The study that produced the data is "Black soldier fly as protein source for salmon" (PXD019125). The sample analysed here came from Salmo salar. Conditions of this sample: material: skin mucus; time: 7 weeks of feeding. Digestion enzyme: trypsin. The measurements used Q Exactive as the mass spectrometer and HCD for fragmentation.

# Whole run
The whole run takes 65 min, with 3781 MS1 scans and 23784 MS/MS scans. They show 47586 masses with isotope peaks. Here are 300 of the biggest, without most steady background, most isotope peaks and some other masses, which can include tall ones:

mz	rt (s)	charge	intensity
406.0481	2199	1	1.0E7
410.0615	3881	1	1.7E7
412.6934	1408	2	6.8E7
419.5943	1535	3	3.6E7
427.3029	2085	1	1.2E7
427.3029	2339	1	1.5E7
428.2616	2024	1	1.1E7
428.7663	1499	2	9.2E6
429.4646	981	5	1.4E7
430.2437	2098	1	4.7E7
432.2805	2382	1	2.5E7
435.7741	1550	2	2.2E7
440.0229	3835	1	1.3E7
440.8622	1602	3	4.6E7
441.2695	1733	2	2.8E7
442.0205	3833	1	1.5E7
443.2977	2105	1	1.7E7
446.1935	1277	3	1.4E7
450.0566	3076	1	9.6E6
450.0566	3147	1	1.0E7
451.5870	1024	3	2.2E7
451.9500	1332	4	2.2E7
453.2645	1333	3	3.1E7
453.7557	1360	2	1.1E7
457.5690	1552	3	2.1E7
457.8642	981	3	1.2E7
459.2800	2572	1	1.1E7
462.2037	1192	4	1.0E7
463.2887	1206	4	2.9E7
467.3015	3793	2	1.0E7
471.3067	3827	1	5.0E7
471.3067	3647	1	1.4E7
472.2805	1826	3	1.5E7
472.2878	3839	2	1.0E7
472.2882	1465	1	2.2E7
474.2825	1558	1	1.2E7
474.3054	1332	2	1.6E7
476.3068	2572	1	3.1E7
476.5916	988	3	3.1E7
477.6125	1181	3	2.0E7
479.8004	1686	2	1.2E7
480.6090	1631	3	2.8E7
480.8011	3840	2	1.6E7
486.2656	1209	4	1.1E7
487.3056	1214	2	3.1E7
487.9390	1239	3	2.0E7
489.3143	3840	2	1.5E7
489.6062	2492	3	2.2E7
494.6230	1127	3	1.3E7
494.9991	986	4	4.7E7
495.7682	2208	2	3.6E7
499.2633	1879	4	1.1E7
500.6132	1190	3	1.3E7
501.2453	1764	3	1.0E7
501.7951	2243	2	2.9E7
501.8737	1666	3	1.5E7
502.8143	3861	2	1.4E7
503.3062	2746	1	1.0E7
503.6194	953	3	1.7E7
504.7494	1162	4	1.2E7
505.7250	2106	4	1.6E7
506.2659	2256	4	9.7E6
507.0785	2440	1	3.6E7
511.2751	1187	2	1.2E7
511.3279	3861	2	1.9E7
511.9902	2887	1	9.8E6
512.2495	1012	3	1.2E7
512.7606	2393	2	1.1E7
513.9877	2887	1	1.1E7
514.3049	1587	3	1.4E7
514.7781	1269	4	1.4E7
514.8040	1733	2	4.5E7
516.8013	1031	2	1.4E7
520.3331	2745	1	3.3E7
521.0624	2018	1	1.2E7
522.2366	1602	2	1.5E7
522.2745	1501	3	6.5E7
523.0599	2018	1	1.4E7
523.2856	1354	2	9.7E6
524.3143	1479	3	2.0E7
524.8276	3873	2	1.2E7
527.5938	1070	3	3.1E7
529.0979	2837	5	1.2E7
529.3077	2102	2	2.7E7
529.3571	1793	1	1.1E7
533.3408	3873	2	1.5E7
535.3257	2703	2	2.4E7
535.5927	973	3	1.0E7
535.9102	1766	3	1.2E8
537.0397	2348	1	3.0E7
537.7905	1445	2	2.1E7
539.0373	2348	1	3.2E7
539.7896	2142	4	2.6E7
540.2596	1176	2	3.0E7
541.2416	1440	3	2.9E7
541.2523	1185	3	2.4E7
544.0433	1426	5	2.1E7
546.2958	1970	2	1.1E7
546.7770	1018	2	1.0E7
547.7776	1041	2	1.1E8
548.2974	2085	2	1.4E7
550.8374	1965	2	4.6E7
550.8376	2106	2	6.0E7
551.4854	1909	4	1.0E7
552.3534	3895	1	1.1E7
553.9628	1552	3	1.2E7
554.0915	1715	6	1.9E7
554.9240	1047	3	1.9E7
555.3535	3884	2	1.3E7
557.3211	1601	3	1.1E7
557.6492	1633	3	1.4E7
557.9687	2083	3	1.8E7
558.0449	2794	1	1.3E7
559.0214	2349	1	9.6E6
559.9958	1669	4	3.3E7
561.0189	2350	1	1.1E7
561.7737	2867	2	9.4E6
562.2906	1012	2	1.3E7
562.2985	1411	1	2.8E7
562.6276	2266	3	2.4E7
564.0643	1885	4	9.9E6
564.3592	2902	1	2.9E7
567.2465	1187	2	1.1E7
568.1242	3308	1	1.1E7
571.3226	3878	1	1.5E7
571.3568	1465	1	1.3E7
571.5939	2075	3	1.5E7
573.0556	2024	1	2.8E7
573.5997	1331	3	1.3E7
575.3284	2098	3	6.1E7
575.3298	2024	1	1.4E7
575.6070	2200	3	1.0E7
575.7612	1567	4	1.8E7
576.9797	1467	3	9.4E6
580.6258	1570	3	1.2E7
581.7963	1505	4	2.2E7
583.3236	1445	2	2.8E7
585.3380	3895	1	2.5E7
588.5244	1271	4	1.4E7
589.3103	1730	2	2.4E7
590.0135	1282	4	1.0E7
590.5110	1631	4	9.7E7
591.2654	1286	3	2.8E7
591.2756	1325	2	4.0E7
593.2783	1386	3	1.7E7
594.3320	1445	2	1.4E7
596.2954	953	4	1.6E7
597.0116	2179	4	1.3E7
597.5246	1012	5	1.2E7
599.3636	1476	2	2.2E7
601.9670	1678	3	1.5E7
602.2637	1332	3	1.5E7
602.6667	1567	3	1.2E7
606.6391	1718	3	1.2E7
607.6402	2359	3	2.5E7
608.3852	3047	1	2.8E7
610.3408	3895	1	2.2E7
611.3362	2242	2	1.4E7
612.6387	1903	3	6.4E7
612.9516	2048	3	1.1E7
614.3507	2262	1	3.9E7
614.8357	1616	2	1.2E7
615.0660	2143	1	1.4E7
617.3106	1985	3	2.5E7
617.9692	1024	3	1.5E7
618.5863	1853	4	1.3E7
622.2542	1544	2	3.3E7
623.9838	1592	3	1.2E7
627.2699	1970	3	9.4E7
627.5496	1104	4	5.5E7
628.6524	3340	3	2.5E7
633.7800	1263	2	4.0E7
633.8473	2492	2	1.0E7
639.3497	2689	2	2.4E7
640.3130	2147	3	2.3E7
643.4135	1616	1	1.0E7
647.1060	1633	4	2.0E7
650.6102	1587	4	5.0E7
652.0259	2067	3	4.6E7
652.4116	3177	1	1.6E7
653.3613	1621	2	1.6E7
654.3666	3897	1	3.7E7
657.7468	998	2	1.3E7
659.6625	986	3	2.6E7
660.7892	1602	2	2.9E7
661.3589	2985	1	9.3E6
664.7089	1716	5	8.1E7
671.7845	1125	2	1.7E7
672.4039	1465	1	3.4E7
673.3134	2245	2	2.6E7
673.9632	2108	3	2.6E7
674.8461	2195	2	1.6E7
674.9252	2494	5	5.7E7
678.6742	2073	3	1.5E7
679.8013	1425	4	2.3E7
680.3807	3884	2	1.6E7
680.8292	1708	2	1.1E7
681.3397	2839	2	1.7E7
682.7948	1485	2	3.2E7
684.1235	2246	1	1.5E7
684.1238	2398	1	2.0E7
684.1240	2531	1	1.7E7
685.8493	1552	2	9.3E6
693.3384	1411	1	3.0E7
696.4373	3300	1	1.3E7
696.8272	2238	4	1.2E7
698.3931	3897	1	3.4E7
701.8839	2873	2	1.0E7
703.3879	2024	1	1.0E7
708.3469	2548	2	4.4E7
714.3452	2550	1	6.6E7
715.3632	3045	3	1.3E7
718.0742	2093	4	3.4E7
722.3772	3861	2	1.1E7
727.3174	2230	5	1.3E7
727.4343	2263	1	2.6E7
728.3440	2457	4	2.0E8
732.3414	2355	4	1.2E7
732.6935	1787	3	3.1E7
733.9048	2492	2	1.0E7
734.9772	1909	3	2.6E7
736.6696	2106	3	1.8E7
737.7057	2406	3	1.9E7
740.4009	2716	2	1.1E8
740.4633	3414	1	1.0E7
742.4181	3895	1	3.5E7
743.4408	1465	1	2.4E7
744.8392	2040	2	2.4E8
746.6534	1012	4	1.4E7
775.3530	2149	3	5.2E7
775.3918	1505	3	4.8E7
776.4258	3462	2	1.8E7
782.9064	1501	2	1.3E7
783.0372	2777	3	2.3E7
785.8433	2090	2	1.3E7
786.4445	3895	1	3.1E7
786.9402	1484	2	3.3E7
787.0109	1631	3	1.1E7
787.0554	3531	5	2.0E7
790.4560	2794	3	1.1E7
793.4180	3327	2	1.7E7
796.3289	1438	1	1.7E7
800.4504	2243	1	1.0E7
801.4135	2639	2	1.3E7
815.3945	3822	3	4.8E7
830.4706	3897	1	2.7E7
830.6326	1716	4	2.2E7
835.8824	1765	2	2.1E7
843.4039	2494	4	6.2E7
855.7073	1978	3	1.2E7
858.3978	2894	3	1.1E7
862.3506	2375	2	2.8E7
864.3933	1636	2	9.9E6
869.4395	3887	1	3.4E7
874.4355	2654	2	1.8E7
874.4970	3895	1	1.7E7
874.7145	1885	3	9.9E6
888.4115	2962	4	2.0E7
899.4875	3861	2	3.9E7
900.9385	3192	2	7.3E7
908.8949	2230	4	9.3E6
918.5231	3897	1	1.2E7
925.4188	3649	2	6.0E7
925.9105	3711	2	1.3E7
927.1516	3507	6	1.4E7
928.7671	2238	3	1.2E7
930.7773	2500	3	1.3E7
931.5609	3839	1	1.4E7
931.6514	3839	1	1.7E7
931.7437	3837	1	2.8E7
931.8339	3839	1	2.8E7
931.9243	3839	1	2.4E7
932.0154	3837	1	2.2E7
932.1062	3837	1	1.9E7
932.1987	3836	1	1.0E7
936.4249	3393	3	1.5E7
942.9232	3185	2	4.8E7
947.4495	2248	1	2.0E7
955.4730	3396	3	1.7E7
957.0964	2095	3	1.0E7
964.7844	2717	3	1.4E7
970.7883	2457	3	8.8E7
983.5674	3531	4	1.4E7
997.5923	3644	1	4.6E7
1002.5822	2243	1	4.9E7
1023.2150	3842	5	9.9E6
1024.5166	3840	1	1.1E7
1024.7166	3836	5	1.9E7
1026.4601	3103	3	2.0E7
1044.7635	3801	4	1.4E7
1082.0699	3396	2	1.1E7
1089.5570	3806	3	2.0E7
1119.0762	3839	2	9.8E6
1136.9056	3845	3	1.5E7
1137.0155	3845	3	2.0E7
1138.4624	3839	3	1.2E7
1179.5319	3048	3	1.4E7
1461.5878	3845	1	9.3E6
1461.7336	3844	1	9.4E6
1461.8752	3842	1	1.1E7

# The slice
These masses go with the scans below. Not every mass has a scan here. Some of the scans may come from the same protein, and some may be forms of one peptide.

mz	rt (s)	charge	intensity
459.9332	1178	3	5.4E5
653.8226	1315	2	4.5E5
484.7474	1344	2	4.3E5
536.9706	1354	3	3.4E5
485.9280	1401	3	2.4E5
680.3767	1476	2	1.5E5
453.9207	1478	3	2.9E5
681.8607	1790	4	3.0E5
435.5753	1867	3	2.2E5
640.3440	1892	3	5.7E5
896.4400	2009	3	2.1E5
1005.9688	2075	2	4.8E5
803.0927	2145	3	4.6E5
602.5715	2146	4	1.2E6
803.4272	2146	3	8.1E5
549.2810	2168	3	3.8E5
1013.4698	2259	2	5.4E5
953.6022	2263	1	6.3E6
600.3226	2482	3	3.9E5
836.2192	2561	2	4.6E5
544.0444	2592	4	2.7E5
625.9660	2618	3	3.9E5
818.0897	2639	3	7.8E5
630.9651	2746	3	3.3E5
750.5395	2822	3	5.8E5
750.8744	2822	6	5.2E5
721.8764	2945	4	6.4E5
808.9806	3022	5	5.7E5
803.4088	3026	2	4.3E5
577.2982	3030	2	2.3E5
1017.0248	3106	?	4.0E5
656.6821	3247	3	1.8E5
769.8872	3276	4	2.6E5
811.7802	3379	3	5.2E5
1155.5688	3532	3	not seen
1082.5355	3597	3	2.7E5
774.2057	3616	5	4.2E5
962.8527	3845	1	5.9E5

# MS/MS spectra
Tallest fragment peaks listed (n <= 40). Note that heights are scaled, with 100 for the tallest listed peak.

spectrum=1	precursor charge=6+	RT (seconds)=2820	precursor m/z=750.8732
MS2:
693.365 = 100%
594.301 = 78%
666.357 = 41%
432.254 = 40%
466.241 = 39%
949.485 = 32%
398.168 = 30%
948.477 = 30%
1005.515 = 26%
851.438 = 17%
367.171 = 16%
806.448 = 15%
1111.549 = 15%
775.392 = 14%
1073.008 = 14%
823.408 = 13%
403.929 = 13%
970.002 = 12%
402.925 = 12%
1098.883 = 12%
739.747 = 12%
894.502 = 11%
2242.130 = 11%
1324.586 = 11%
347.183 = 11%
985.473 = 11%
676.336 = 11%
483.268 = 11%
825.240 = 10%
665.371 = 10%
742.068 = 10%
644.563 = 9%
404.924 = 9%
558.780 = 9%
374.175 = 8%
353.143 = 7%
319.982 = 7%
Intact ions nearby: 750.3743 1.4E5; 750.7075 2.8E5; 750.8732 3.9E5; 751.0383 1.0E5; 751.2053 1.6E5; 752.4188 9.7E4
Rank 1: DLGVMQGTIPYLGTFLTDLVMMDTAMKDFTESGLINFEKR as its M+2 isotope
Probability correct: 0.55
Other possibilities: anything else - 0.45
Source protein: Ral guanine nucleotide dissociation stimulator isoform X1 (LOC106579966, A0A1S3NL27), if the peptide is right
Fragment assignments: y3 = 432.254 | y5 = 693.365 | y5(2+) = 347.183 | y6 = 806.448 | y5-NH3 = 676.336 | y17-NH3(2+) = 985.473

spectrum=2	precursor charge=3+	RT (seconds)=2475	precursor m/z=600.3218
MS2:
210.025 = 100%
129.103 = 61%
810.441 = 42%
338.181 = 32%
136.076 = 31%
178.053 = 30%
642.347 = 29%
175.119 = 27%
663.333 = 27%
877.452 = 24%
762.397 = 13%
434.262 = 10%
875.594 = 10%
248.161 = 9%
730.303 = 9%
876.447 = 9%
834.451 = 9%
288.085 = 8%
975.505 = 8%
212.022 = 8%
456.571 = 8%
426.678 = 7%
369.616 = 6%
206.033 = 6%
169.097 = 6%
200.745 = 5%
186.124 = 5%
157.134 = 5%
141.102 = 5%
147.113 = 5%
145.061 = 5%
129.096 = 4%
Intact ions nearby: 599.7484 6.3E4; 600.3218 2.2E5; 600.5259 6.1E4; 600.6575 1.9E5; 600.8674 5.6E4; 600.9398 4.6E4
Rank 1: N[+0.9840]GDLKIPAINVNDSVTK
Probability correct: 0.95
Source protein: adenosylhomocysteinase (ahcy, B5DGE0)
Fragment assignments: y1 = 147.113 | y2 = 248.161 | y4 = 434.262 | y6 = 663.333 | y7 = 762.397 | y8 = 876.447 | b3 = 288.085 | b6 = 642.347 | b8 = 810.441 | y1-H2O = 129.103 | a2 = 145.061

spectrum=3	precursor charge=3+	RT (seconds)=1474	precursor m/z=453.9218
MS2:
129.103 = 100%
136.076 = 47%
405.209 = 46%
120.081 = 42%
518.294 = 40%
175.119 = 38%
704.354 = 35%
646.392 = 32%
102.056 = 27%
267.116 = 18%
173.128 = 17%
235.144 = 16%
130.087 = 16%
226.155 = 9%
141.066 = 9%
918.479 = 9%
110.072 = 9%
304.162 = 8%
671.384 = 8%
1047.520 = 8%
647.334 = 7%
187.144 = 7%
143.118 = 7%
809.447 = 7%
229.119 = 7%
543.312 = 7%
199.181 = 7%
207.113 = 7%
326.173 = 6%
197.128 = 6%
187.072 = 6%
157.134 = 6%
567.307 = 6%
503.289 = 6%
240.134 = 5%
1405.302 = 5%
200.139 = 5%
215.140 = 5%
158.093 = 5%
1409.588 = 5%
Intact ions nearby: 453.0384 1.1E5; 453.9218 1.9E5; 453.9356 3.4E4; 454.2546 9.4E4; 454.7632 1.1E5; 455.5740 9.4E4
Rank 1: LAKETLGELTER
Probability correct: 0.99
Source protein: Plakophilin-3 isoform X1 (LOC106561813, A0A1S3KSG0)
Fragment assignments: y1 = 175.119 | y2 = 304.162 | y3 = 405.209 | y4 = 518.294 | y5 = 647.334 | y6 = 704.354 | y8 = 918.479 | y9 = 1047.520 | b5 = 543.312 | y1-NH3 = 158.093 | a2 = 157.134 | E immonium = 102.056

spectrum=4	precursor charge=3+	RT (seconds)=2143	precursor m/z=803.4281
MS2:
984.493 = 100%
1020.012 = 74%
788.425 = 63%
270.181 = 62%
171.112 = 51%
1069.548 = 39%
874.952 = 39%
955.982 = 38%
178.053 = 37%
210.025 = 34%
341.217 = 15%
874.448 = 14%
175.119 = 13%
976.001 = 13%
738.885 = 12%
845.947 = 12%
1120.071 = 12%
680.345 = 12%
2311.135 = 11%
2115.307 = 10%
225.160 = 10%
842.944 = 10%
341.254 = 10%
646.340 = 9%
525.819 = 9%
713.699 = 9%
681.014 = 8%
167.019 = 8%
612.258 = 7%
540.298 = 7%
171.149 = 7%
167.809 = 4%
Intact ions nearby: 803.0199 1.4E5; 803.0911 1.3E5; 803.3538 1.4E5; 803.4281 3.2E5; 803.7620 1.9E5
Rank 1: VAVVAGYGDVGKGC[+57.0215]VQALRGFGAR as its M+1 isotope
Probability correct: 0.90
Source protein: adenosylhomocysteinase (ahcy, B5DGE0)
Fragment assignments: y1 = 175.119 | y12(2+) = 646.340 | y14(2+) = 738.885 | y15(2+) = 788.425 | y16(2+) = 845.947 | y17(2+) = 874.448 | y18(2+) = 955.982 | y19(2+) = 984.493 | y20(2+) = 1020.012 | y21(2+) = 1069.548 | b2 = 171.112 | b3 = 270.181 | AVVA internal = 341.217 | y17(2+) isotope = 874.952

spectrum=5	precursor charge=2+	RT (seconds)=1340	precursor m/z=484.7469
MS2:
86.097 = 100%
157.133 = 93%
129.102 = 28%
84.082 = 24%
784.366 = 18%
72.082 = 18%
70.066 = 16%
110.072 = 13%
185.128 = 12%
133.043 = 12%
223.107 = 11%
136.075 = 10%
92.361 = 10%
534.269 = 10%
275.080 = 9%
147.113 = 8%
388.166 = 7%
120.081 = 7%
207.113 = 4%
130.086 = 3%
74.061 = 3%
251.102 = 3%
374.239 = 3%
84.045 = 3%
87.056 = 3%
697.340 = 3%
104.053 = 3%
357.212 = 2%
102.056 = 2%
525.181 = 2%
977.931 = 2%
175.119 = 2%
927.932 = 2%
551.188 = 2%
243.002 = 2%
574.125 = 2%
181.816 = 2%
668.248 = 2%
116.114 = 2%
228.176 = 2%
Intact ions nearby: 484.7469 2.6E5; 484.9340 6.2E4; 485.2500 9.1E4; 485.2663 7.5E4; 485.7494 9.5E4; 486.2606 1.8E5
Rank 1: AISYC[+57.0215]NLK
Probability correct: 0.99
Source protein: Hemagglutinin/amebocyte aggregation factor (HAAF, B5XDB4)
Fragment assignments: y1 = 147.113 | y3 = 374.239 | y4 = 534.269 | y5 = 697.340 | y6 = 784.366 | b2 = 185.128 | y1-H2O = 129.102 | y1-NH3 = 130.086 | y3-NH3 = 357.212 | a2 = 157.133 | SY-CO internal = 223.107 | SY internal = 251.102 | C[+57.0215]N internal = 275.080 | C[+57.0215]NL internal = 388.166 | K-NH3 immonium = 84.082 | L/I immonium = 86.097 | N immonium = 87.056 | C(cam) immonium = 133.043 | Y immonium = 136.075

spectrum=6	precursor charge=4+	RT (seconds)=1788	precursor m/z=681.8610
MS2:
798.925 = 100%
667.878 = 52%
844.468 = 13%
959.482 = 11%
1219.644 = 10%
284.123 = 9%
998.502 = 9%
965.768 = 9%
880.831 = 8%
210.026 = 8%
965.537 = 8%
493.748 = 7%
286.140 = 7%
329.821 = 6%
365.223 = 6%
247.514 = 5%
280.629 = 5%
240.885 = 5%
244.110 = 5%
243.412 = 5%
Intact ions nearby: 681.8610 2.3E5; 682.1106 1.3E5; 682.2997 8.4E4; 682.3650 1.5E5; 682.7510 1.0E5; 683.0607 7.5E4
Rank 1: VQLRPTIRPASDFDPADDAQNLRK as its M+1 isotope
Probability correct: 0.60
Other possibilities: anything else - 0.40
Source protein: Annexin (anxa6, A0A1S3SWQ7), if the peptide is right
Fragment assignments: y6(2+) = 365.223 | y7 = 844.468 | y8 = 959.482 | b12(2+) = 667.878 | b14(2+) = 798.925 | DPA internal = 284.123

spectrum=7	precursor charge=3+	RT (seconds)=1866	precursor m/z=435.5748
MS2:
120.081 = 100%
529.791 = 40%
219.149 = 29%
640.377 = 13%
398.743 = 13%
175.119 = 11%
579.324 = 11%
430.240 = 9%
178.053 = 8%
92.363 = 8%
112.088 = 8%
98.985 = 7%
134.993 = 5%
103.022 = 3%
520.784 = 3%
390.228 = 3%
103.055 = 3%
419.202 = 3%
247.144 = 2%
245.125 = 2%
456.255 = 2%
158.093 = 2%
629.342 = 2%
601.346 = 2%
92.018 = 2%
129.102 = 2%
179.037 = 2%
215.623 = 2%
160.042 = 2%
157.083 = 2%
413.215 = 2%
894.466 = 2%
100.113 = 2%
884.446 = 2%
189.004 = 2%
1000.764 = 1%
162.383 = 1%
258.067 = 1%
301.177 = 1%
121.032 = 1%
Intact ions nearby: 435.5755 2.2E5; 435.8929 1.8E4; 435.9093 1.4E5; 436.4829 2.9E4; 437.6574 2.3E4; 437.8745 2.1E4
Rank 1: FVFDRPLPASR
Probability correct: 0.99
Source protein: Proteasome subunit alpha type (PSA1, B5X959)
Fragment assignments: y1 = 175.119 | y4 = 430.240 | y4(2+) = 215.623 | y6 = 640.377 | y7(2+) = 398.743 | y8(2+) = 456.255 | y9(2+) = 529.791 | y10(2+) = 579.324 | b2 = 247.144 | y1-NH3 = 158.093 | y2-NH3 = 245.125 | y4-NH3 = 413.215 | y7-NH3(2+) = 390.228 | y9-H2O(2+) = 520.784 | a2 = 219.149 | FDR internal = 419.202 | R-NH3 immonium = 112.088 | F immonium = 120.081

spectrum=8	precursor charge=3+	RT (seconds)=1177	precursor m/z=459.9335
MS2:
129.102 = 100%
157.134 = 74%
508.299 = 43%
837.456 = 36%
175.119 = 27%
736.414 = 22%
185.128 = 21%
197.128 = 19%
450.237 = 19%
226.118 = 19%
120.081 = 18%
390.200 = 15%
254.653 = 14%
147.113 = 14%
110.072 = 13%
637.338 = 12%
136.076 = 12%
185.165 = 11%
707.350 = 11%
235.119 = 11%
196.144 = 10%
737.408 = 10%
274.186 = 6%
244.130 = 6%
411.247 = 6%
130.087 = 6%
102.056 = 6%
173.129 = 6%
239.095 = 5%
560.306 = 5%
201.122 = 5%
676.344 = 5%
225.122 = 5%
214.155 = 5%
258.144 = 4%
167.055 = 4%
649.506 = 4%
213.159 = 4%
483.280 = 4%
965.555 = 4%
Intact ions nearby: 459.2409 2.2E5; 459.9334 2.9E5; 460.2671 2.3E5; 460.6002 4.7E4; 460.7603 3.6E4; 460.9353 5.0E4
Rank 1: AILDKTVEPHVR
Probability correct: 0.99
Source protein: MHC class II (Mhc-Sasa class II B, Q31591)
Fragment assignments: y1 = 175.119 | y2 = 274.186 | y3 = 411.247 | y4 = 508.299 | y4(2+) = 254.653 | y5 = 637.338 | y6 = 736.414 | y7 = 837.456 | y8 = 965.555 | y8(2+) = 483.280 | b2 = 185.128 | a2 = 157.134 | TV-CO internal = 173.129 | TV internal = 201.122 | PH internal = 235.119 | DK internal = 244.130 | E immonium = 102.056 | H immonium = 110.072

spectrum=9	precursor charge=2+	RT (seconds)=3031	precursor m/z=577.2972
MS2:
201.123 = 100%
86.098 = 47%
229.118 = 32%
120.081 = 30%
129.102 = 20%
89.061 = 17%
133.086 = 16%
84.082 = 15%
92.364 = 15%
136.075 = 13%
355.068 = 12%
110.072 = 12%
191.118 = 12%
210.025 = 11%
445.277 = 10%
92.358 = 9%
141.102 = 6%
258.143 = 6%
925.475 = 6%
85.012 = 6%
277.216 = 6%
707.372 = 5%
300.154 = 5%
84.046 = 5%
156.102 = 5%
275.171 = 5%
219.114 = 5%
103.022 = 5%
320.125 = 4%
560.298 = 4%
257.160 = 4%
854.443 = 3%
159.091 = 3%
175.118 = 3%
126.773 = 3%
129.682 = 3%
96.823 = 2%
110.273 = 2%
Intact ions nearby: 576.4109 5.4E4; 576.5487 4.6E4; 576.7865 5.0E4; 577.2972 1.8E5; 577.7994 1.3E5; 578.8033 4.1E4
Rank 1: DIAFFDGLQK
Probability correct: 0.99
Source protein: Plakophilin-3 isoform X1 (LOC106561813, A0A1S3KSG0)
Fragment assignments: y2 = 275.171 | y4 = 445.277 | y5 = 560.298 | y6 = 707.372 | y7 = 854.443 | y8 = 925.475 | b2 = 229.118 | b3 = 300.154 | y1-H2O = 129.102 | y2-H2O = 257.160 | y2-NH3 = 258.143 | a2 = 201.123 | AF-CO internal = 191.118 | AF internal = 219.114 | FDG internal = 320.125 | Q-NH3 immonium = 84.046 | K-NH3 immonium = 84.082 | L/I immonium = 86.098 | F immonium = 120.081

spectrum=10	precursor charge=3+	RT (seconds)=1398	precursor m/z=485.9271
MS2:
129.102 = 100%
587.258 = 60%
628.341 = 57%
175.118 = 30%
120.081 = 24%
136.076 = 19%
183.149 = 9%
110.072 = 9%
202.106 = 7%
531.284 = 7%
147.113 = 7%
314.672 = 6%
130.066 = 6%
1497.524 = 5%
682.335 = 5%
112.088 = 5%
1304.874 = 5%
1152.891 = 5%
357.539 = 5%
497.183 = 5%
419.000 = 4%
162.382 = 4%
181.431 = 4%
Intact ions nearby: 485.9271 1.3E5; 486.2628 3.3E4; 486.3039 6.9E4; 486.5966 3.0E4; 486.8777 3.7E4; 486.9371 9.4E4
Rank 1: REWDLKPIQDR
Probability correct: 0.90
Source protein: Multifunctional fusion protein (LOC106582961, A0A1S3P376)
Fragment assignments: y1 = 175.118 | y4 = 531.284 | y5 = 628.341 | y5(2+) = 314.672 | b4 = 587.258 | b5-H2O = 682.335 | R-NH3 immonium = 112.088

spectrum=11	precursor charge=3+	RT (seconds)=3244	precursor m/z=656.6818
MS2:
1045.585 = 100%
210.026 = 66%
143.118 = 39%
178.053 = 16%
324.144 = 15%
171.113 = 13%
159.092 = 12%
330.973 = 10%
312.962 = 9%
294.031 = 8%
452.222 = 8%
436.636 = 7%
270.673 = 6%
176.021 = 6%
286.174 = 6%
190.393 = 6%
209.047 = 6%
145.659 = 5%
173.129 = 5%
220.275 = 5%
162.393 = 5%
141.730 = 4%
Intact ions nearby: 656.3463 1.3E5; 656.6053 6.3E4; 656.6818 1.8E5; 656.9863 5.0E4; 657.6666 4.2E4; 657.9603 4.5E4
Rank 1: GLEWLWHPQVVGLYNR as its M+1 isotope
Probability correct: 0.50
Other possibilities: anything else - 0.50
Source protein: a variant or close relative of Plakophilin-3 isoform X1 (LOC106561813, A0A1S3KSG0), if the peptide is right
Fragment assignments: y3 = 452.222 | y9 = 1045.585 | b2 = 171.113 | a2 = 143.118 | WH internal = 324.144 | W immonium = 159.092

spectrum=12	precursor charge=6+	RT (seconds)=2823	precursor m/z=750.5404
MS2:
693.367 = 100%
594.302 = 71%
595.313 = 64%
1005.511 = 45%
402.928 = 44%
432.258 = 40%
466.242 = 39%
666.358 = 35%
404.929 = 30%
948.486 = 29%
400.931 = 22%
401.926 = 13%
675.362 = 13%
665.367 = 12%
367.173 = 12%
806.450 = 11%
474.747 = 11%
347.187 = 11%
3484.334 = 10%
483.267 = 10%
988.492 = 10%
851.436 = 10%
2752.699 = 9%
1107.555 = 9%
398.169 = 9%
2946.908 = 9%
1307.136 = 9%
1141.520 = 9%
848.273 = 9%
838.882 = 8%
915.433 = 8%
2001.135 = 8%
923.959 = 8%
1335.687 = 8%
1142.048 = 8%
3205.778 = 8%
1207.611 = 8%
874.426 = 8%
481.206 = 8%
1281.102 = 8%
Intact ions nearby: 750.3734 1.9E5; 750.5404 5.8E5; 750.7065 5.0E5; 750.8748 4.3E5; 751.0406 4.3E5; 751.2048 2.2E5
Rank 1: DLGVMQGTIPYLGTFLTDLVMMDTAMKDFTESGLINFEKR
Probability correct: 0.60
Other possibilities: anything else - 0.40
Source protein: Ral guanine nucleotide dissociation stimulator isoform X1 (LOC106579966, A0A1S3NL27), if the peptide is right
Fragment assignments: y3 = 432.258 | y5 = 693.367 | y5(2+) = 347.187 | y6 = 806.450 | y5-H2O = 675.362

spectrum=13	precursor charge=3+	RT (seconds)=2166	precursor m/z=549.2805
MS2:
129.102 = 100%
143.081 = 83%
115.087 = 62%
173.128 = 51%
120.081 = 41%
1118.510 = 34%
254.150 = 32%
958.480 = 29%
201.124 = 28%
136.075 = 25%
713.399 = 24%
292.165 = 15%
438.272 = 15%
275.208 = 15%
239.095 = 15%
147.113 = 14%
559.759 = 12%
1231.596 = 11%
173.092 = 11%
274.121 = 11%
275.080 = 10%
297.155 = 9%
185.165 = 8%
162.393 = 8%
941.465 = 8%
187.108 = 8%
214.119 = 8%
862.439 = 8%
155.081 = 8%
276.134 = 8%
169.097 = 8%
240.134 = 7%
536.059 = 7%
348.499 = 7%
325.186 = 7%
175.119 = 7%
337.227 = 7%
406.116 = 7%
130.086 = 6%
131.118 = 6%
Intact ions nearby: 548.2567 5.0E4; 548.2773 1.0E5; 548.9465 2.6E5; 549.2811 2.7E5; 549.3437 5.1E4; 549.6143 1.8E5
Rank 1: AAATVLC[+57.0215]NMFQYKK as its M+1 isotope
Probability correct: 0.99
Source protein: Plakophilin-3 isoform X1 (LOC106561813, A0A1S3KSG0)
Fragment assignments: y1 = 147.113 | y2 = 275.208 | y3 = 438.272 | y5 = 713.399 | y7 = 958.480 | y8 = 1118.510 | y8(2+) = 559.759 | y9 = 1231.596 | b2 = 143.081 | b3 = 214.119 | y1-H2O = 129.102 | y1-NH3 = 130.086 | b4-H2O = 297.155 | a2 = 115.087 | AT-H2O internal = 155.081 | AT internal = 173.092 | TV-CO internal = 173.128 | TV internal = 201.124 | LC[+57.0215] internal = 274.121 | C[+57.0215]N internal = 275.080 | FQ internal = 276.134 | YK internal = 292.165 | F immonium = 120.081 | Y immonium = 136.075

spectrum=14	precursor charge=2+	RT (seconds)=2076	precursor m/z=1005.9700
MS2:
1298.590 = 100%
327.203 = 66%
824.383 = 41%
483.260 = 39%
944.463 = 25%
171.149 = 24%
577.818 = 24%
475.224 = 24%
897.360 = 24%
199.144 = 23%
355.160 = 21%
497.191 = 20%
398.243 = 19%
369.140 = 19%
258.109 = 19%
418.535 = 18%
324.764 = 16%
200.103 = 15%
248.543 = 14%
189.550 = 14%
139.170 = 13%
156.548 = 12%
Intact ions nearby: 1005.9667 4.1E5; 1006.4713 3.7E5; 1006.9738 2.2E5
Rank 1: VVQAADEPAADKPDEPMDI
Probability correct: 0.90
Source protein: a variant or close relative of Proteasome subunit alpha type (PSA1, B5X959)
Fragment assignments: y4 = 475.224 | y12 = 1298.590 | b2 = 199.144 | b3 = 327.203 | b4 = 398.243 | a2 = 171.149 | QA internal = 200.103 | AAD internal = 258.109 | PAAD internal = 355.160 | PAADK internal = 483.260

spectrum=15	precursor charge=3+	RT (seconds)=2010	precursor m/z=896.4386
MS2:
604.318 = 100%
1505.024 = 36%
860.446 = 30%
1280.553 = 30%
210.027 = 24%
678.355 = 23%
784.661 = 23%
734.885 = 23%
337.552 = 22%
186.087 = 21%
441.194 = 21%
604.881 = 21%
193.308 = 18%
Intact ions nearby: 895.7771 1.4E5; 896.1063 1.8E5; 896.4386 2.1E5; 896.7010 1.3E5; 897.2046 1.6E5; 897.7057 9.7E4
Rank 1: NAAGNYYVNDKSTGSIVAQQPFGGAR as its M+2 isotope
Probability correct: 0.55
Other possibilities: anything else - 0.45
Source protein: Multifunctional fusion protein (LOC106582961, A0A1S3P376), if the peptide is right
Fragment assignments: y6 = 604.318 | y8 = 860.446 | b2 = 186.087 | b12-NH3 = 1280.553

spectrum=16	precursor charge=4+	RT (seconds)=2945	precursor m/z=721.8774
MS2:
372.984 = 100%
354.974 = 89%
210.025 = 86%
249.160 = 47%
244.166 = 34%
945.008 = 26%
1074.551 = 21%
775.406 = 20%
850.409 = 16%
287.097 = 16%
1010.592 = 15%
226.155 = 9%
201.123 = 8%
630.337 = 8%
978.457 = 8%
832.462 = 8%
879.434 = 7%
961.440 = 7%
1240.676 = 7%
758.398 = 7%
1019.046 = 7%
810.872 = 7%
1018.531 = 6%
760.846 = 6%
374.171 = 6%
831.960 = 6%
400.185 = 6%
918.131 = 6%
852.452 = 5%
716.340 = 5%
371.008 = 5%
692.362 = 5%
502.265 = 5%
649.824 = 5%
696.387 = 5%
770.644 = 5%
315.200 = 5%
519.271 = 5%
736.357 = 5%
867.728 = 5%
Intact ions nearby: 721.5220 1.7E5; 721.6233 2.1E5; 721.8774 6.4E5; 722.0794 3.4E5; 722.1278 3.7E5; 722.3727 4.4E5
Rank 1: LYGGGDLTAFPEFKFTEPKLEEVAPK as its M+1 isotope
Probability correct: 0.45
Other possibilities: LYGGGDITAFPEFKFTEPKLEEVAPK as its M+1 isotope - 0.45
Mass alone cannot separate the I and L versions.
Source protein: ATP synthase peripheral stalk subunit F6, mitochondrial (LOC106581902, A0A1S3NX45)
Fragment assignments for the first candidate: y2 = 244.166 | y3 = 315.200 | y9 = 1010.592 | y11 = 1240.676 | y14(2+) = 831.960 | y16(2+) = 945.008 | y16(3+) = 630.337 | y17(2+) = 1018.531 | y2-H2O = 226.155 | a2 = 249.160 | GGGD internal = 287.097 | FPE internal = 374.171 | PEFK internal = 502.265 | y14(2+) isotope = 832.462

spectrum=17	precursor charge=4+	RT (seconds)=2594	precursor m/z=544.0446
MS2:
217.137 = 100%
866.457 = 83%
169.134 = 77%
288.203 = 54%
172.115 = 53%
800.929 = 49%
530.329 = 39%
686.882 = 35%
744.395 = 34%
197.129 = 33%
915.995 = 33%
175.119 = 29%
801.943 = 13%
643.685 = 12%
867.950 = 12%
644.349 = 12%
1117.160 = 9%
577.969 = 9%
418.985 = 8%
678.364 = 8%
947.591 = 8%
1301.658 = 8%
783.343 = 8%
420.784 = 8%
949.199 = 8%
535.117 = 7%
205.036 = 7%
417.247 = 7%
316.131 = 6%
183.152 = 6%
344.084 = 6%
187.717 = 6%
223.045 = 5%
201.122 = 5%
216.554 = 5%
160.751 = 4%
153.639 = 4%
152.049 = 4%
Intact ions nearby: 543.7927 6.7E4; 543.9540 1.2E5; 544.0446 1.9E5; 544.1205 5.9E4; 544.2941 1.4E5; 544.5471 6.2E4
Rank 1: MLPVMLDKLRTDNDLELR as its M+1 isotope
Probability correct: 0.99
Source protein: Plakophilin-3 isoform X1 (LOC106561813, A0A1S3KSG0)
Fragment assignments: y1 = 175.119 | y2 = 288.203 | y3 = 417.247 | y4 = 530.329 | y11(2+) = 686.882 | y12(2+) = 744.395 | y13(2+) = 800.929 | y14(2+) = 866.457 | y14(3+) = 577.969 | y15(2+) = 915.995 | y11-NH3(2+) = 678.364 | a2 = 217.137 | PV-CO internal = 169.134 | PV internal = 197.129

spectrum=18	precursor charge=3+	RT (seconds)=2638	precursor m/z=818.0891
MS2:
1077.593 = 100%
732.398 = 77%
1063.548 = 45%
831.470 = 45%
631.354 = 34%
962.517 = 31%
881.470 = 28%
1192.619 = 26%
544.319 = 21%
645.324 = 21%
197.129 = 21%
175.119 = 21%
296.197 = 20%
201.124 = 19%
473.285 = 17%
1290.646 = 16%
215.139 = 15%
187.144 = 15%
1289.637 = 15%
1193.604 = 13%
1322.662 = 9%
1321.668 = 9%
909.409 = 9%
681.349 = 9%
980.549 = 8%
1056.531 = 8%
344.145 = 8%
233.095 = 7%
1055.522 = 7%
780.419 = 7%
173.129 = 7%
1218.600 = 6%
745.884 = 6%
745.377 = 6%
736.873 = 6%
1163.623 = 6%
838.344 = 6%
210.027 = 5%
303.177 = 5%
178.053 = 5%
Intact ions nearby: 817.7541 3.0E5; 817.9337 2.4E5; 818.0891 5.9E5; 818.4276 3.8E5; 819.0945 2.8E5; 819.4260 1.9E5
Rank 1: LGPLTAKDSGDYAVTMVTSAAVQR as its M+1 isotope
Probability correct: 0.99
Source protein: Carcinoembryonic antigen-related cell adhesion molecule 2 (LOC106588419, A0A1S3Q065)
Fragment assignments: y1 = 175.119 | y2 = 303.177 | y4 = 473.285 | y5 = 544.319 | y6 = 631.354 | y7 = 732.398 | y8 = 831.470 | y9 = 962.517 | y10 = 1063.548 | b11 = 1055.522 | b12 = 1218.600 | b13 = 1289.637 | b13(2+) = 645.324 | b15(2+) = 745.377 | b15-NH3(2+) = 736.873 | VT-CO internal = 173.129 | LT-CO internal = 187.144 | LT-H2O internal = 197.129 | VT internal = 201.124 | LT internal = 215.139 | TM internal = 233.095 | b15(2+) isotope = 745.884 | b11 isotope = 1056.531 | b13 isotope = 1290.646

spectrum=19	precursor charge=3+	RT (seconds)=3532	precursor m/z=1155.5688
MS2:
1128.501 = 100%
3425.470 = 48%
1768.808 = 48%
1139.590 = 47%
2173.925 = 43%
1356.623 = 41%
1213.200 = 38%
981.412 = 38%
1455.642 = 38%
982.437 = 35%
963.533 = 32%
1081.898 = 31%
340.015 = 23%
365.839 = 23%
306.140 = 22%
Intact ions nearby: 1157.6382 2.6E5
Rank 1: ILIPLSGGGDSEVIQQSPSEVDIFC[+57.0215]NTTGC[+57.0215]LR as its M+2 isotope
Probability correct: 0.60
Other possibilities: anything else - 0.40
Source protein: Plakophilin-3 isoform X1 (LOC106561813, A0A1S3KSG0), if the peptide is right
Fragment assignments: y8 = 981.412 | y9 = 1128.501 | y11 = 1356.623 | y15 = 1768.808 | b12 = 1139.590

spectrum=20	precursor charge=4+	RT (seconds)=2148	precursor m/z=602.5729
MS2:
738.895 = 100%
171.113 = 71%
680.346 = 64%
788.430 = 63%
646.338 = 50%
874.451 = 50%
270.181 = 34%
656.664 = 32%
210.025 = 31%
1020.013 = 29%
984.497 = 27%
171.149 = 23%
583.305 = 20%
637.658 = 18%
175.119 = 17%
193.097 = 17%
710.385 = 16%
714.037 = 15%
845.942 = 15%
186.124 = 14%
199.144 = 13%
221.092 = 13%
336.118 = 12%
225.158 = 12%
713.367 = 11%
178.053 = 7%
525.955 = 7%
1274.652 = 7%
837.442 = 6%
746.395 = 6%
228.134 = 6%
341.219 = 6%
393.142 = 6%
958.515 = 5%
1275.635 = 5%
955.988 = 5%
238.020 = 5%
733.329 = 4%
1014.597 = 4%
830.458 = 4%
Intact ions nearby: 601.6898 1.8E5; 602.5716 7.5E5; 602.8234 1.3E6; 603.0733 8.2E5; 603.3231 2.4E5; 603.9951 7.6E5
Rank 1: VAVVAGYGDVGKGC[+57.0215]VQALRGFGAR
Probability correct: 0.99
Source protein: adenosylhomocysteinase (ahcy, B5DGE0)
Fragment assignments: y1 = 175.119 | y12(2+) = 646.338 | y13(2+) = 710.385 | y14(2+) = 738.895 | y15(2+) = 788.430 | y15(3+) = 525.955 | y16(2+) = 845.942 | y17(2+) = 874.451 | y17(3+) = 583.305 | y18(2+) = 955.988 | y18(3+) = 637.658 | y19(2+) = 984.497 | y19(3+) = 656.664 | y20(2+) = 1020.013 | y20(3+) = 680.346 | y21(3+) = 713.367 | y22(3+) = 746.395 | b2 = 171.113 | b3 = 270.181 | y8-NH3 = 830.458 | y9-NH3 = 958.515 | y12-NH3 = 1274.652 | VV-CO internal = 171.149 | GK internal = 186.124 | GY-CO internal = 193.097 | VV internal = 199.144 | GY internal = 221.092 | VQ internal = 228.134 | YGD internal = 336.118 | AVVA internal = 341.219 | GYGD internal = 393.142

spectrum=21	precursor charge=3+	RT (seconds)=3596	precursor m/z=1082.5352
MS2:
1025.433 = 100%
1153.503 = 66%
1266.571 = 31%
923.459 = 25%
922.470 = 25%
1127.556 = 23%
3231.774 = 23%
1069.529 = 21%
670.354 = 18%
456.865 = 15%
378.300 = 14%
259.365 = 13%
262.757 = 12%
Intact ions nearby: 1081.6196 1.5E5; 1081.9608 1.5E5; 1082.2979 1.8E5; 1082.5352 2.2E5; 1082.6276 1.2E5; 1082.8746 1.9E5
Rank 1: GLEWLWHPQVVGLYNSVLQGC[+57.0215]ETNSTTR as its M+1 isotope
Probability correct: 0.60
Other possibilities: anything else - 0.40
Source protein: Plakophilin-3 isoform X1 (LOC106561813, A0A1S3KSG0), if the peptide is right
Fragment assignments: y9 = 1025.433 | y10 = 1153.503 | y11 = 1266.571 | b7 = 922.470

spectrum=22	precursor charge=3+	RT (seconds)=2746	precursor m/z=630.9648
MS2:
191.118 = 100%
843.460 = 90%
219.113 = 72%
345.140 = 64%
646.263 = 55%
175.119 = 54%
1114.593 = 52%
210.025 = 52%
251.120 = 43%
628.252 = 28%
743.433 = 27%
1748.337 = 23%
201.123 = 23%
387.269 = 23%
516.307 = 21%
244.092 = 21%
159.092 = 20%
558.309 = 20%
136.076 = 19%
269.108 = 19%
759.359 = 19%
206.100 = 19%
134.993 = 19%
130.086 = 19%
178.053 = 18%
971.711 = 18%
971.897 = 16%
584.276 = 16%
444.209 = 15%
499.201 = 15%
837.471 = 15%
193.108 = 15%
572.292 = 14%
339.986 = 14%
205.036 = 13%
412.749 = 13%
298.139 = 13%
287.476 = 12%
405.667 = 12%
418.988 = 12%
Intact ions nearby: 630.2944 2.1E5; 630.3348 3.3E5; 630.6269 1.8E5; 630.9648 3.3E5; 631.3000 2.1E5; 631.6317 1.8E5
Rank 1: HMETFLDC[+57.0215]NLNELVR
Probability correct: 0.99
Source protein: Proteasome subunit alpha type (PSA1, B5X959)
Fragment assignments: y1 = 175.119 | y3 = 387.269 | y4 = 516.307 | y6 = 743.433 | b2 = 269.108 | b4 = 499.201 | b5 = 646.263 | b6 = 759.359 | b5-H2O = 628.252

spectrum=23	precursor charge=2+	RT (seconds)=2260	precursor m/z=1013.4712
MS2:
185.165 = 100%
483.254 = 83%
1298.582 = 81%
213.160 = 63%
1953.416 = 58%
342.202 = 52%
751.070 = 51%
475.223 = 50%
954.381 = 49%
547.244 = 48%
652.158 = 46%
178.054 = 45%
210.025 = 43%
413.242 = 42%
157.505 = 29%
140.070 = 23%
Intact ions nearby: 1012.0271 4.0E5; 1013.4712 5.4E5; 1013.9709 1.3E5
Rank 1: VIEAADEPAADKPDEPMDI
Probability correct: 0.90
Source protein: Proteasome subunit alpha type (PSA1, B5X959)
Fragment assignments: y4 = 475.223 | y12 = 1298.582 | b2 = 213.160 | b3 = 342.202 | b4 = 413.242 | a2 = 185.165 | PAADK internal = 483.254

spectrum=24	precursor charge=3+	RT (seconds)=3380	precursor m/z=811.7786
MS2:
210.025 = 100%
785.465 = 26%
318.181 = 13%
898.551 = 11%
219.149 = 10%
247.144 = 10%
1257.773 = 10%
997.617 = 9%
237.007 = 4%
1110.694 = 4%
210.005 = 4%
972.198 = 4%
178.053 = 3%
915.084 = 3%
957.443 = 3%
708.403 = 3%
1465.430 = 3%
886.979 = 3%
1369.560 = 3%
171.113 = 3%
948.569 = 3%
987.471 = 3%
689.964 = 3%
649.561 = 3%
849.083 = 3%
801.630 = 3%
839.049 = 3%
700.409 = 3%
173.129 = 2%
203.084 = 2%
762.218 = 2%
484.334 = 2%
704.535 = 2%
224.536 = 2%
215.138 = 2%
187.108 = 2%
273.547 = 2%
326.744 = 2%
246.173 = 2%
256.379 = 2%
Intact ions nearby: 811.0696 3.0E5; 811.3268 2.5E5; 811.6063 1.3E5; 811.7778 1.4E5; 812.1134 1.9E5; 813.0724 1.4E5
Rank 1: FVAMIVDASGGGAFLVLPLNKTGR
Probability correct: 0.90
Source protein: Coronin (cor1a, A0A1S3S330)
Fragment assignments: y7 = 785.465 | y8 = 898.551 | y9 = 997.617 | y10 = 1110.694 | y11 = 1257.773 | y18(2+) = 886.979 | b2 = 247.144 | b3 = 318.181 | a2 = 219.149

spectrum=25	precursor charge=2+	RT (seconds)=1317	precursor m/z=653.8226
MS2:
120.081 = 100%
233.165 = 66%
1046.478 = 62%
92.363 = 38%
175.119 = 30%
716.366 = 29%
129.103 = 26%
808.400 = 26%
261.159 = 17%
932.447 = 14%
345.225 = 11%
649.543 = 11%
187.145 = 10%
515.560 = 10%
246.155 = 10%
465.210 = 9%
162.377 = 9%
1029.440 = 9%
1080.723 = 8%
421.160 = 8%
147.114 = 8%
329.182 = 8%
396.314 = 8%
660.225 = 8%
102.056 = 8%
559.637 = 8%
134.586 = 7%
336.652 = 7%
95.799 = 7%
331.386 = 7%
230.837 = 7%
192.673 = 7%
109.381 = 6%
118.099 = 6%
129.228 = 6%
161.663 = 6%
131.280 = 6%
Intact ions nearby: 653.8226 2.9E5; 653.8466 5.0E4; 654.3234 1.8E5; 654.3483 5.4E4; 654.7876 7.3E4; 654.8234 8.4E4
Rank 1: LFNSENQEVAR
Probability correct: 0.99
Source protein: a variant or close relative of Plakophilin-3 isoform X1 (LOC106561813, A0A1S3KSG0)
Fragment assignments: y1 = 175.119 | y2 = 246.155 | y3 = 345.225 | y6 = 716.366 | y8 = 932.447 | y9 = 1046.478 | b2 = 261.159 | a2 = 233.165 | E immonium = 102.056 | F immonium = 120.081

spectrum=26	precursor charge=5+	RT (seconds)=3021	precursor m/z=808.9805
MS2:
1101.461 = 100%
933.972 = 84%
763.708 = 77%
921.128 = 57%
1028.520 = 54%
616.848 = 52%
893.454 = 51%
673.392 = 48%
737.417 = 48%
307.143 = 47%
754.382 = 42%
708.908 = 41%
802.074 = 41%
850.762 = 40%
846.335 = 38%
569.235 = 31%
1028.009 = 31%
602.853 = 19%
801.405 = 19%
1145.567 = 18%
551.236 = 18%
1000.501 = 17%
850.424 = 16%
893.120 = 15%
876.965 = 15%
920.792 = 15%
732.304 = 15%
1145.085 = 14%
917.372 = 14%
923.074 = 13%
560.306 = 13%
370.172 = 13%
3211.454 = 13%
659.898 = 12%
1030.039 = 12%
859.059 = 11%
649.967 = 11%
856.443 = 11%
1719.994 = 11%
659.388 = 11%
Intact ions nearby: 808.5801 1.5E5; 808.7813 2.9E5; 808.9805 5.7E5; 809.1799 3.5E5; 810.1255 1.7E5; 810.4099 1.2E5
Rank 1: YGRRPYGVGLLIAGYDDMGPHIFQTC[+57.0215]PSANYFDC[+57.0215]K as its M+2 isotope
Probability correct: 0.98
Source protein: Proteasome subunit alpha type (PSA1, B5X959)
Fragment assignments: y2 = 307.143 | y4 = 569.235 | y5 = 732.304 | y6 = 846.335 | y7 = 917.372 | y9 = 1101.461 | y9(2+) = 551.236 | b7 = 850.424 | b10(2+) = 560.306 | b11(2+) = 616.848 | b12(2+) = 673.392 | b13(2+) = 708.908 | b14(2+) = 737.417 | b17(2+) = 933.972 | b19(2+) = 1028.009 | b21(2+) = 1145.085 | b21(3+) = 763.708 | b22(3+) = 801.405 | b24(3+) = 893.120 | PSAN internal = 370.172 | b24(3+) isotope = 893.454

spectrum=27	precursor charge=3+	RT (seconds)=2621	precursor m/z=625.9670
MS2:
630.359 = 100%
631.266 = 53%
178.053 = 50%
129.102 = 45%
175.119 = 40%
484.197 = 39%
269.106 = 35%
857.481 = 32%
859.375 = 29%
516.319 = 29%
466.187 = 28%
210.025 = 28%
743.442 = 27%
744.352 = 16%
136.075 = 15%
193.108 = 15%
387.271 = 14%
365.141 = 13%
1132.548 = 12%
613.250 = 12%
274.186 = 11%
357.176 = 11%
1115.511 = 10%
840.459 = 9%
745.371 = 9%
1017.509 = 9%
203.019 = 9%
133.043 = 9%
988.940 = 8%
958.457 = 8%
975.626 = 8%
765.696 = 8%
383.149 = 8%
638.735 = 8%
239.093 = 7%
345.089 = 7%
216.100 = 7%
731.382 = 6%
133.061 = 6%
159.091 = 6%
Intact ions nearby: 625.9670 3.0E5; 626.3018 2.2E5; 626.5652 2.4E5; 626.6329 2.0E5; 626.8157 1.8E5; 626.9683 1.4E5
Rank 1: HMNTFLDC[+57.0215]NLNELVR
Probability correct: 0.99
Source protein: a variant or close relative of Proteasome subunit alpha type (PSA1, B5X959)
Fragment assignments: y1 = 175.119 | y2 = 274.186 | y3 = 387.271 | y4 = 516.319 | y5 = 630.359 | y6 = 743.442 | y7 = 857.481 | y8 = 1017.509 | y9 = 1132.548 | b2 = 269.106 | b3 = 383.149 | b4 = 484.197 | b5 = 631.266 | b6 = 744.352 | b7 = 859.375 | y7-NH3 = 840.459 | y9-NH3 = 1115.511 | b3-H2O = 365.141 | b4-H2O = 466.187 | b5-H2O = 613.250 | NT internal = 216.100 | LNE internal = 357.176 | C(cam) immonium = 133.043

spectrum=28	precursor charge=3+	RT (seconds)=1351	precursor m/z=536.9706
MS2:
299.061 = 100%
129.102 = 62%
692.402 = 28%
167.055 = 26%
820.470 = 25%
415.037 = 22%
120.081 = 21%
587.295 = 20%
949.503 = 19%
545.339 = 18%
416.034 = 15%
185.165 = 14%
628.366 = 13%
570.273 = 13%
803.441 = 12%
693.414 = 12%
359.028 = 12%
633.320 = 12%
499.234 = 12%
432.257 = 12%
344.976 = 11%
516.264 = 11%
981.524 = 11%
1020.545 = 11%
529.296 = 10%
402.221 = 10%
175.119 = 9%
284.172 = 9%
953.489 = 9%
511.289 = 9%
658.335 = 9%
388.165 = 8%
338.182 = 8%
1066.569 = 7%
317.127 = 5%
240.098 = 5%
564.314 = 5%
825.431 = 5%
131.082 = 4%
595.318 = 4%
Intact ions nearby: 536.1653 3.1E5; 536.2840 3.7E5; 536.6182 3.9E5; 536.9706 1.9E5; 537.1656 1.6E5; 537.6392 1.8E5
Rank 1: KADTIVPSDSVVIHK
Probability correct: 0.60
Other possibilities: anything else - 0.40
Source protein: Intracellular hyaluronan-binding protein 4 isoform X1 (LOC106563325, A0A1S3L015), if the peptide is right
Fragment assignments: y2 = 284.172 | y9 = 981.524 | b5 = 529.296 | b6 = 628.366 | y1-H2O = 129.102 | b5-H2O = 511.289
Probable second peptide in the scan: KAAMNAAEQFIREK (3+, m/z 536.28): y3 = 432.257 | b5 = 516.264 | y4 = 545.339 | b6 = 587.295 | b7 = 658.335 | y6 = 820.470 | y8 = 1020.545

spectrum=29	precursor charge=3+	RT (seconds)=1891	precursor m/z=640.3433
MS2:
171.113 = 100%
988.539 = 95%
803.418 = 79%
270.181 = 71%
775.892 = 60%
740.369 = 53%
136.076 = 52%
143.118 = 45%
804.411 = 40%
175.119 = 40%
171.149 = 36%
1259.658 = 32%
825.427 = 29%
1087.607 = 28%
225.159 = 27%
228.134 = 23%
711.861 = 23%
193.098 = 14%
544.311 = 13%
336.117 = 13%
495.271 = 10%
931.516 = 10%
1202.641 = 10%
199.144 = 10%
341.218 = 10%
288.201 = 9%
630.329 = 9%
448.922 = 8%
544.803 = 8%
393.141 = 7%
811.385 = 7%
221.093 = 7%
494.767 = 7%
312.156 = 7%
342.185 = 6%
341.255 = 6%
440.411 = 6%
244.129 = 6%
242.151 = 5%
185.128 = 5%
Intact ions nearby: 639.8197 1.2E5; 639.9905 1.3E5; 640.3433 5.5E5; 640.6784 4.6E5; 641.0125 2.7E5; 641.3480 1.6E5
Relative to scan 20, the neutral mass is about 488.25 Da lighter. The peaks in common include that scan's b2, b3 and y1. Shifted by that mass, divided by the ion's charge: that scan's y14(2+) to 494.767 (y9(2+) here), y15(2+) to 544.311 (y10(2+) here), y17(2+) to 630.329 (y12(2+) here), y18(2+) to 711.861 (y13(2+) here), y19(2+) to 740.369 (y14(2+) here).
Rank 1: VAVVAGYGDVGKGC[+57.0215]VQALR
Probability correct: 0.99
Source protein: adenosylhomocysteinase (ahcy, B5DGE0)
Fragment assignments: y1 = 175.119 | y2 = 288.201 | y7 = 803.418 | y8 = 931.516 | y9 = 988.539 | y9(2+) = 494.767 | y10 = 1087.607 | y10(2+) = 544.311 | y11 = 1202.641 | y12 = 1259.658 | y12(2+) = 630.329 | y13(2+) = 711.861 | y14(2+) = 740.369 | y15(2+) = 775.892 | y16(2+) = 825.427 | b2 = 171.113 | b3 = 270.181 | a2 = 143.118 | VV-CO internal = 171.149 | AL internal = 185.128 | GY-CO internal = 193.098 | VV internal = 199.144 | GY internal = 221.093 | VQ internal = 228.134 | YGD internal = 336.117 | AVVA internal = 341.218 | GYGD internal = 393.141 | Y immonium = 136.076

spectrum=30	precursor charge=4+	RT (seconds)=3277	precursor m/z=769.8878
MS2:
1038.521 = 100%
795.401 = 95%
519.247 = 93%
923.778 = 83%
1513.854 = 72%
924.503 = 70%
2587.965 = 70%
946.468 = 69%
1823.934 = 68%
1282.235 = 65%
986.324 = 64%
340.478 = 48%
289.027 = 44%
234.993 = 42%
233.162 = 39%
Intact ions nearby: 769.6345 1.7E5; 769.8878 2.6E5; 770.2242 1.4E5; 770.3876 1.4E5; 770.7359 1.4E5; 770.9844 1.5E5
Rank 1: AVASQMDC[+57.0215]NFLKVVSSSIVDKYIGESAR as its M+2 isotope
Probability correct: 0.55
Other possibilities: anything else - 0.45
Source protein: 26S proteasome regulatory subunit 10B (LOC106608168, A0A1S3SAT7), if the peptide is right
Fragment assignments: y5 = 519.247 | y7 = 795.401 | y9 = 1038.521

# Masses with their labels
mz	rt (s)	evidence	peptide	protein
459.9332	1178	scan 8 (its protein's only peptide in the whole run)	AILDKTVEPHVR	Mhc-Sasa class II B (rests on one peptide)
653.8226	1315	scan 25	LFNSENQEVAR	a variant or close relative of Plakophilin-3 isoform X1 (A0A1S3KSG0)
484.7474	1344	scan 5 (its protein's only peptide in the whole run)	AISYC[+57.0215]NLK	HAAF (rests on one peptide)
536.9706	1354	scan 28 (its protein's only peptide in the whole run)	KADTIVPSDSVVIHK (uncertain)	Intracellular hyaluronan-binding protein 4 isoform X1 (A0A1S3L015), if the peptide is right (rests on one peptide)
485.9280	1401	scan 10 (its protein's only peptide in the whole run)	REWDLKPIQDR	Multifunctional fusion protein (A0A1S3P376) (rests on one peptide)
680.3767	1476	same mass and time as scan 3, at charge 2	LAKETLGELTER	Plakophilin-3 isoform X1 (A0A1S3KSG0)
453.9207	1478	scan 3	LAKETLGELTER	Plakophilin-3 isoform X1 (A0A1S3KSG0)
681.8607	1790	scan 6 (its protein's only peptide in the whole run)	VQLRPTIRPASDFDPADDAQNLRK as its M+1 isotope (uncertain)	anxa6, if the peptide is right (rests on one peptide)
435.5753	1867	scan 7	FVFDRPLPASR	PSA1
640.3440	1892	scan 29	VAVVAGYGDVGKGC[+57.0215]VQALR	ahcy
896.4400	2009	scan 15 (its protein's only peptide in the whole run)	NAAGNYYVNDKSTGSIVAQQPFGGAR as its M+2 isotope (uncertain)	Multifunctional fusion protein (A0A1S3P376), if the peptide is right (rests on one peptide)
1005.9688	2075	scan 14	VVQAADEPAADKPDEPMDI	a variant or close relative of PSA1
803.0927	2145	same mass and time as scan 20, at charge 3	VAVVAGYGDVGKGC[+57.0215]VQALRGFGAR	ahcy
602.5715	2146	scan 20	VAVVAGYGDVGKGC[+57.0215]VQALRGFGAR	ahcy
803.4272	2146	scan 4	VAVVAGYGDVGKGC[+57.0215]VQALRGFGAR as its M+1 isotope	ahcy
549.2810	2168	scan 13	AAATVLC[+57.0215]NMFQYKK as its M+1 isotope	Plakophilin-3 isoform X1 (A0A1S3KSG0)
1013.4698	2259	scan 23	VIEAADEPAADKPDEPMDI	PSA1
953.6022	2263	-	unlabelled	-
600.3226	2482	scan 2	N[+0.9840]GDLKIPAINVNDSVTK	ahcy
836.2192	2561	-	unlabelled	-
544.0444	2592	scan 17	MLPVMLDKLRTDNDLELR as its M+1 isotope	Plakophilin-3 isoform X1 (A0A1S3KSG0)
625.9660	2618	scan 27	HMNTFLDC[+57.0215]NLNELVR	a variant or close relative of PSA1
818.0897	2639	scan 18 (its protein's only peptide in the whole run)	LGPLTAKDSGDYAVTMVTSAAVQR as its M+1 isotope	Carcinoembryonic antigen-related cell adhesion molecule 2 (A0A1S3Q065) (rests on one peptide)
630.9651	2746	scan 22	HMETFLDC[+57.0215]NLNELVR	PSA1
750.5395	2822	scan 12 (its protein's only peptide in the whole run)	DLGVMQGTIPYLGTFLTDLVMMDTAMKDFTESGLINFEKR (uncertain)	Ral guanine nucleotide dissociation stimulator isoform X1 (A0A1S3NL27), if the peptide is right (rests on one peptide)
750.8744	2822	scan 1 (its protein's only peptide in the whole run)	DLGVMQGTIPYLGTFLTDLVMMDTAMKDFTESGLINFEKR as its M+2 isotope (uncertain)	Ral guanine nucleotide dissociation stimulator isoform X1 (A0A1S3NL27), if the peptide is right (rests on one peptide)
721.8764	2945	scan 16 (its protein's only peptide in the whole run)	LYGGGDLTAFPEFKFTEPKLEEVAPK as its M+1 isotope (I or L uncertain)	ATP synthase peripheral stalk subunit F6, mitochondrial (A0A1S3NX45) (rests on one peptide)
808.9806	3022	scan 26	YGRRPYGVGLLIAGYDDMGPHIFQTC[+57.0215]PSANYFDC[+57.0215]K as its M+2 isotope	PSA1
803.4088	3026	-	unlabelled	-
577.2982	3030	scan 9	DIAFFDGLQK	Plakophilin-3 isoform X1 (A0A1S3KSG0)
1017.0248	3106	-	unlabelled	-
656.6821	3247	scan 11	GLEWLWHPQVVGLYNR as its M+1 isotope (uncertain)	a variant or close relative of Plakophilin-3 isoform X1 (A0A1S3KSG0), if the peptide is right
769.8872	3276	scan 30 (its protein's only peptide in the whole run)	AVASQMDC[+57.0215]NFLKVVSSSIVDKYIGESAR as its M+2 isotope (uncertain)	26S proteasome regulatory subunit 10B (A0A1S3SAT7), if the peptide is right (rests on one peptide)
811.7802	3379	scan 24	FVAMIVDASGGGAFLVLPLNKTGR	cor1a
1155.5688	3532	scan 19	ILIPLSGGGDSEVIQQSPSEVDIFC[+57.0215]NTTGC[+57.0215]LR as its M+2 isotope (uncertain)	Plakophilin-3 isoform X1 (A0A1S3KSG0), if the peptide is right
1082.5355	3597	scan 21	GLEWLWHPQVVGLYNSVLQGC[+57.0215]ETNSTTR as its M+1 isotope (uncertain)	Plakophilin-3 isoform X1 (A0A1S3KSG0), if the peptide is right
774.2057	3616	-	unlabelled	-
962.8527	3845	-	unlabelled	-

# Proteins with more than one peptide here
- Scans 2, 4, 20 and 29: 3 peptides of adenosylhomocysteinase (ahcy, B5DGE0). These scans cover residues 171-187 and 216-239 of its 433 residues.
- Scans 3, 9, 13, 17 and 25: 5 peptides of Plakophilin-3 isoform X1 (LOC106561813, A0A1S3KSG0) or of its close relatives. Scans 11, 19 and 21 may belong here too.
- Scans 7, 14, 22, 23, 26 and 27: 6 peptides of Proteasome subunit alpha type (PSA1, B5X959) or of its close relatives.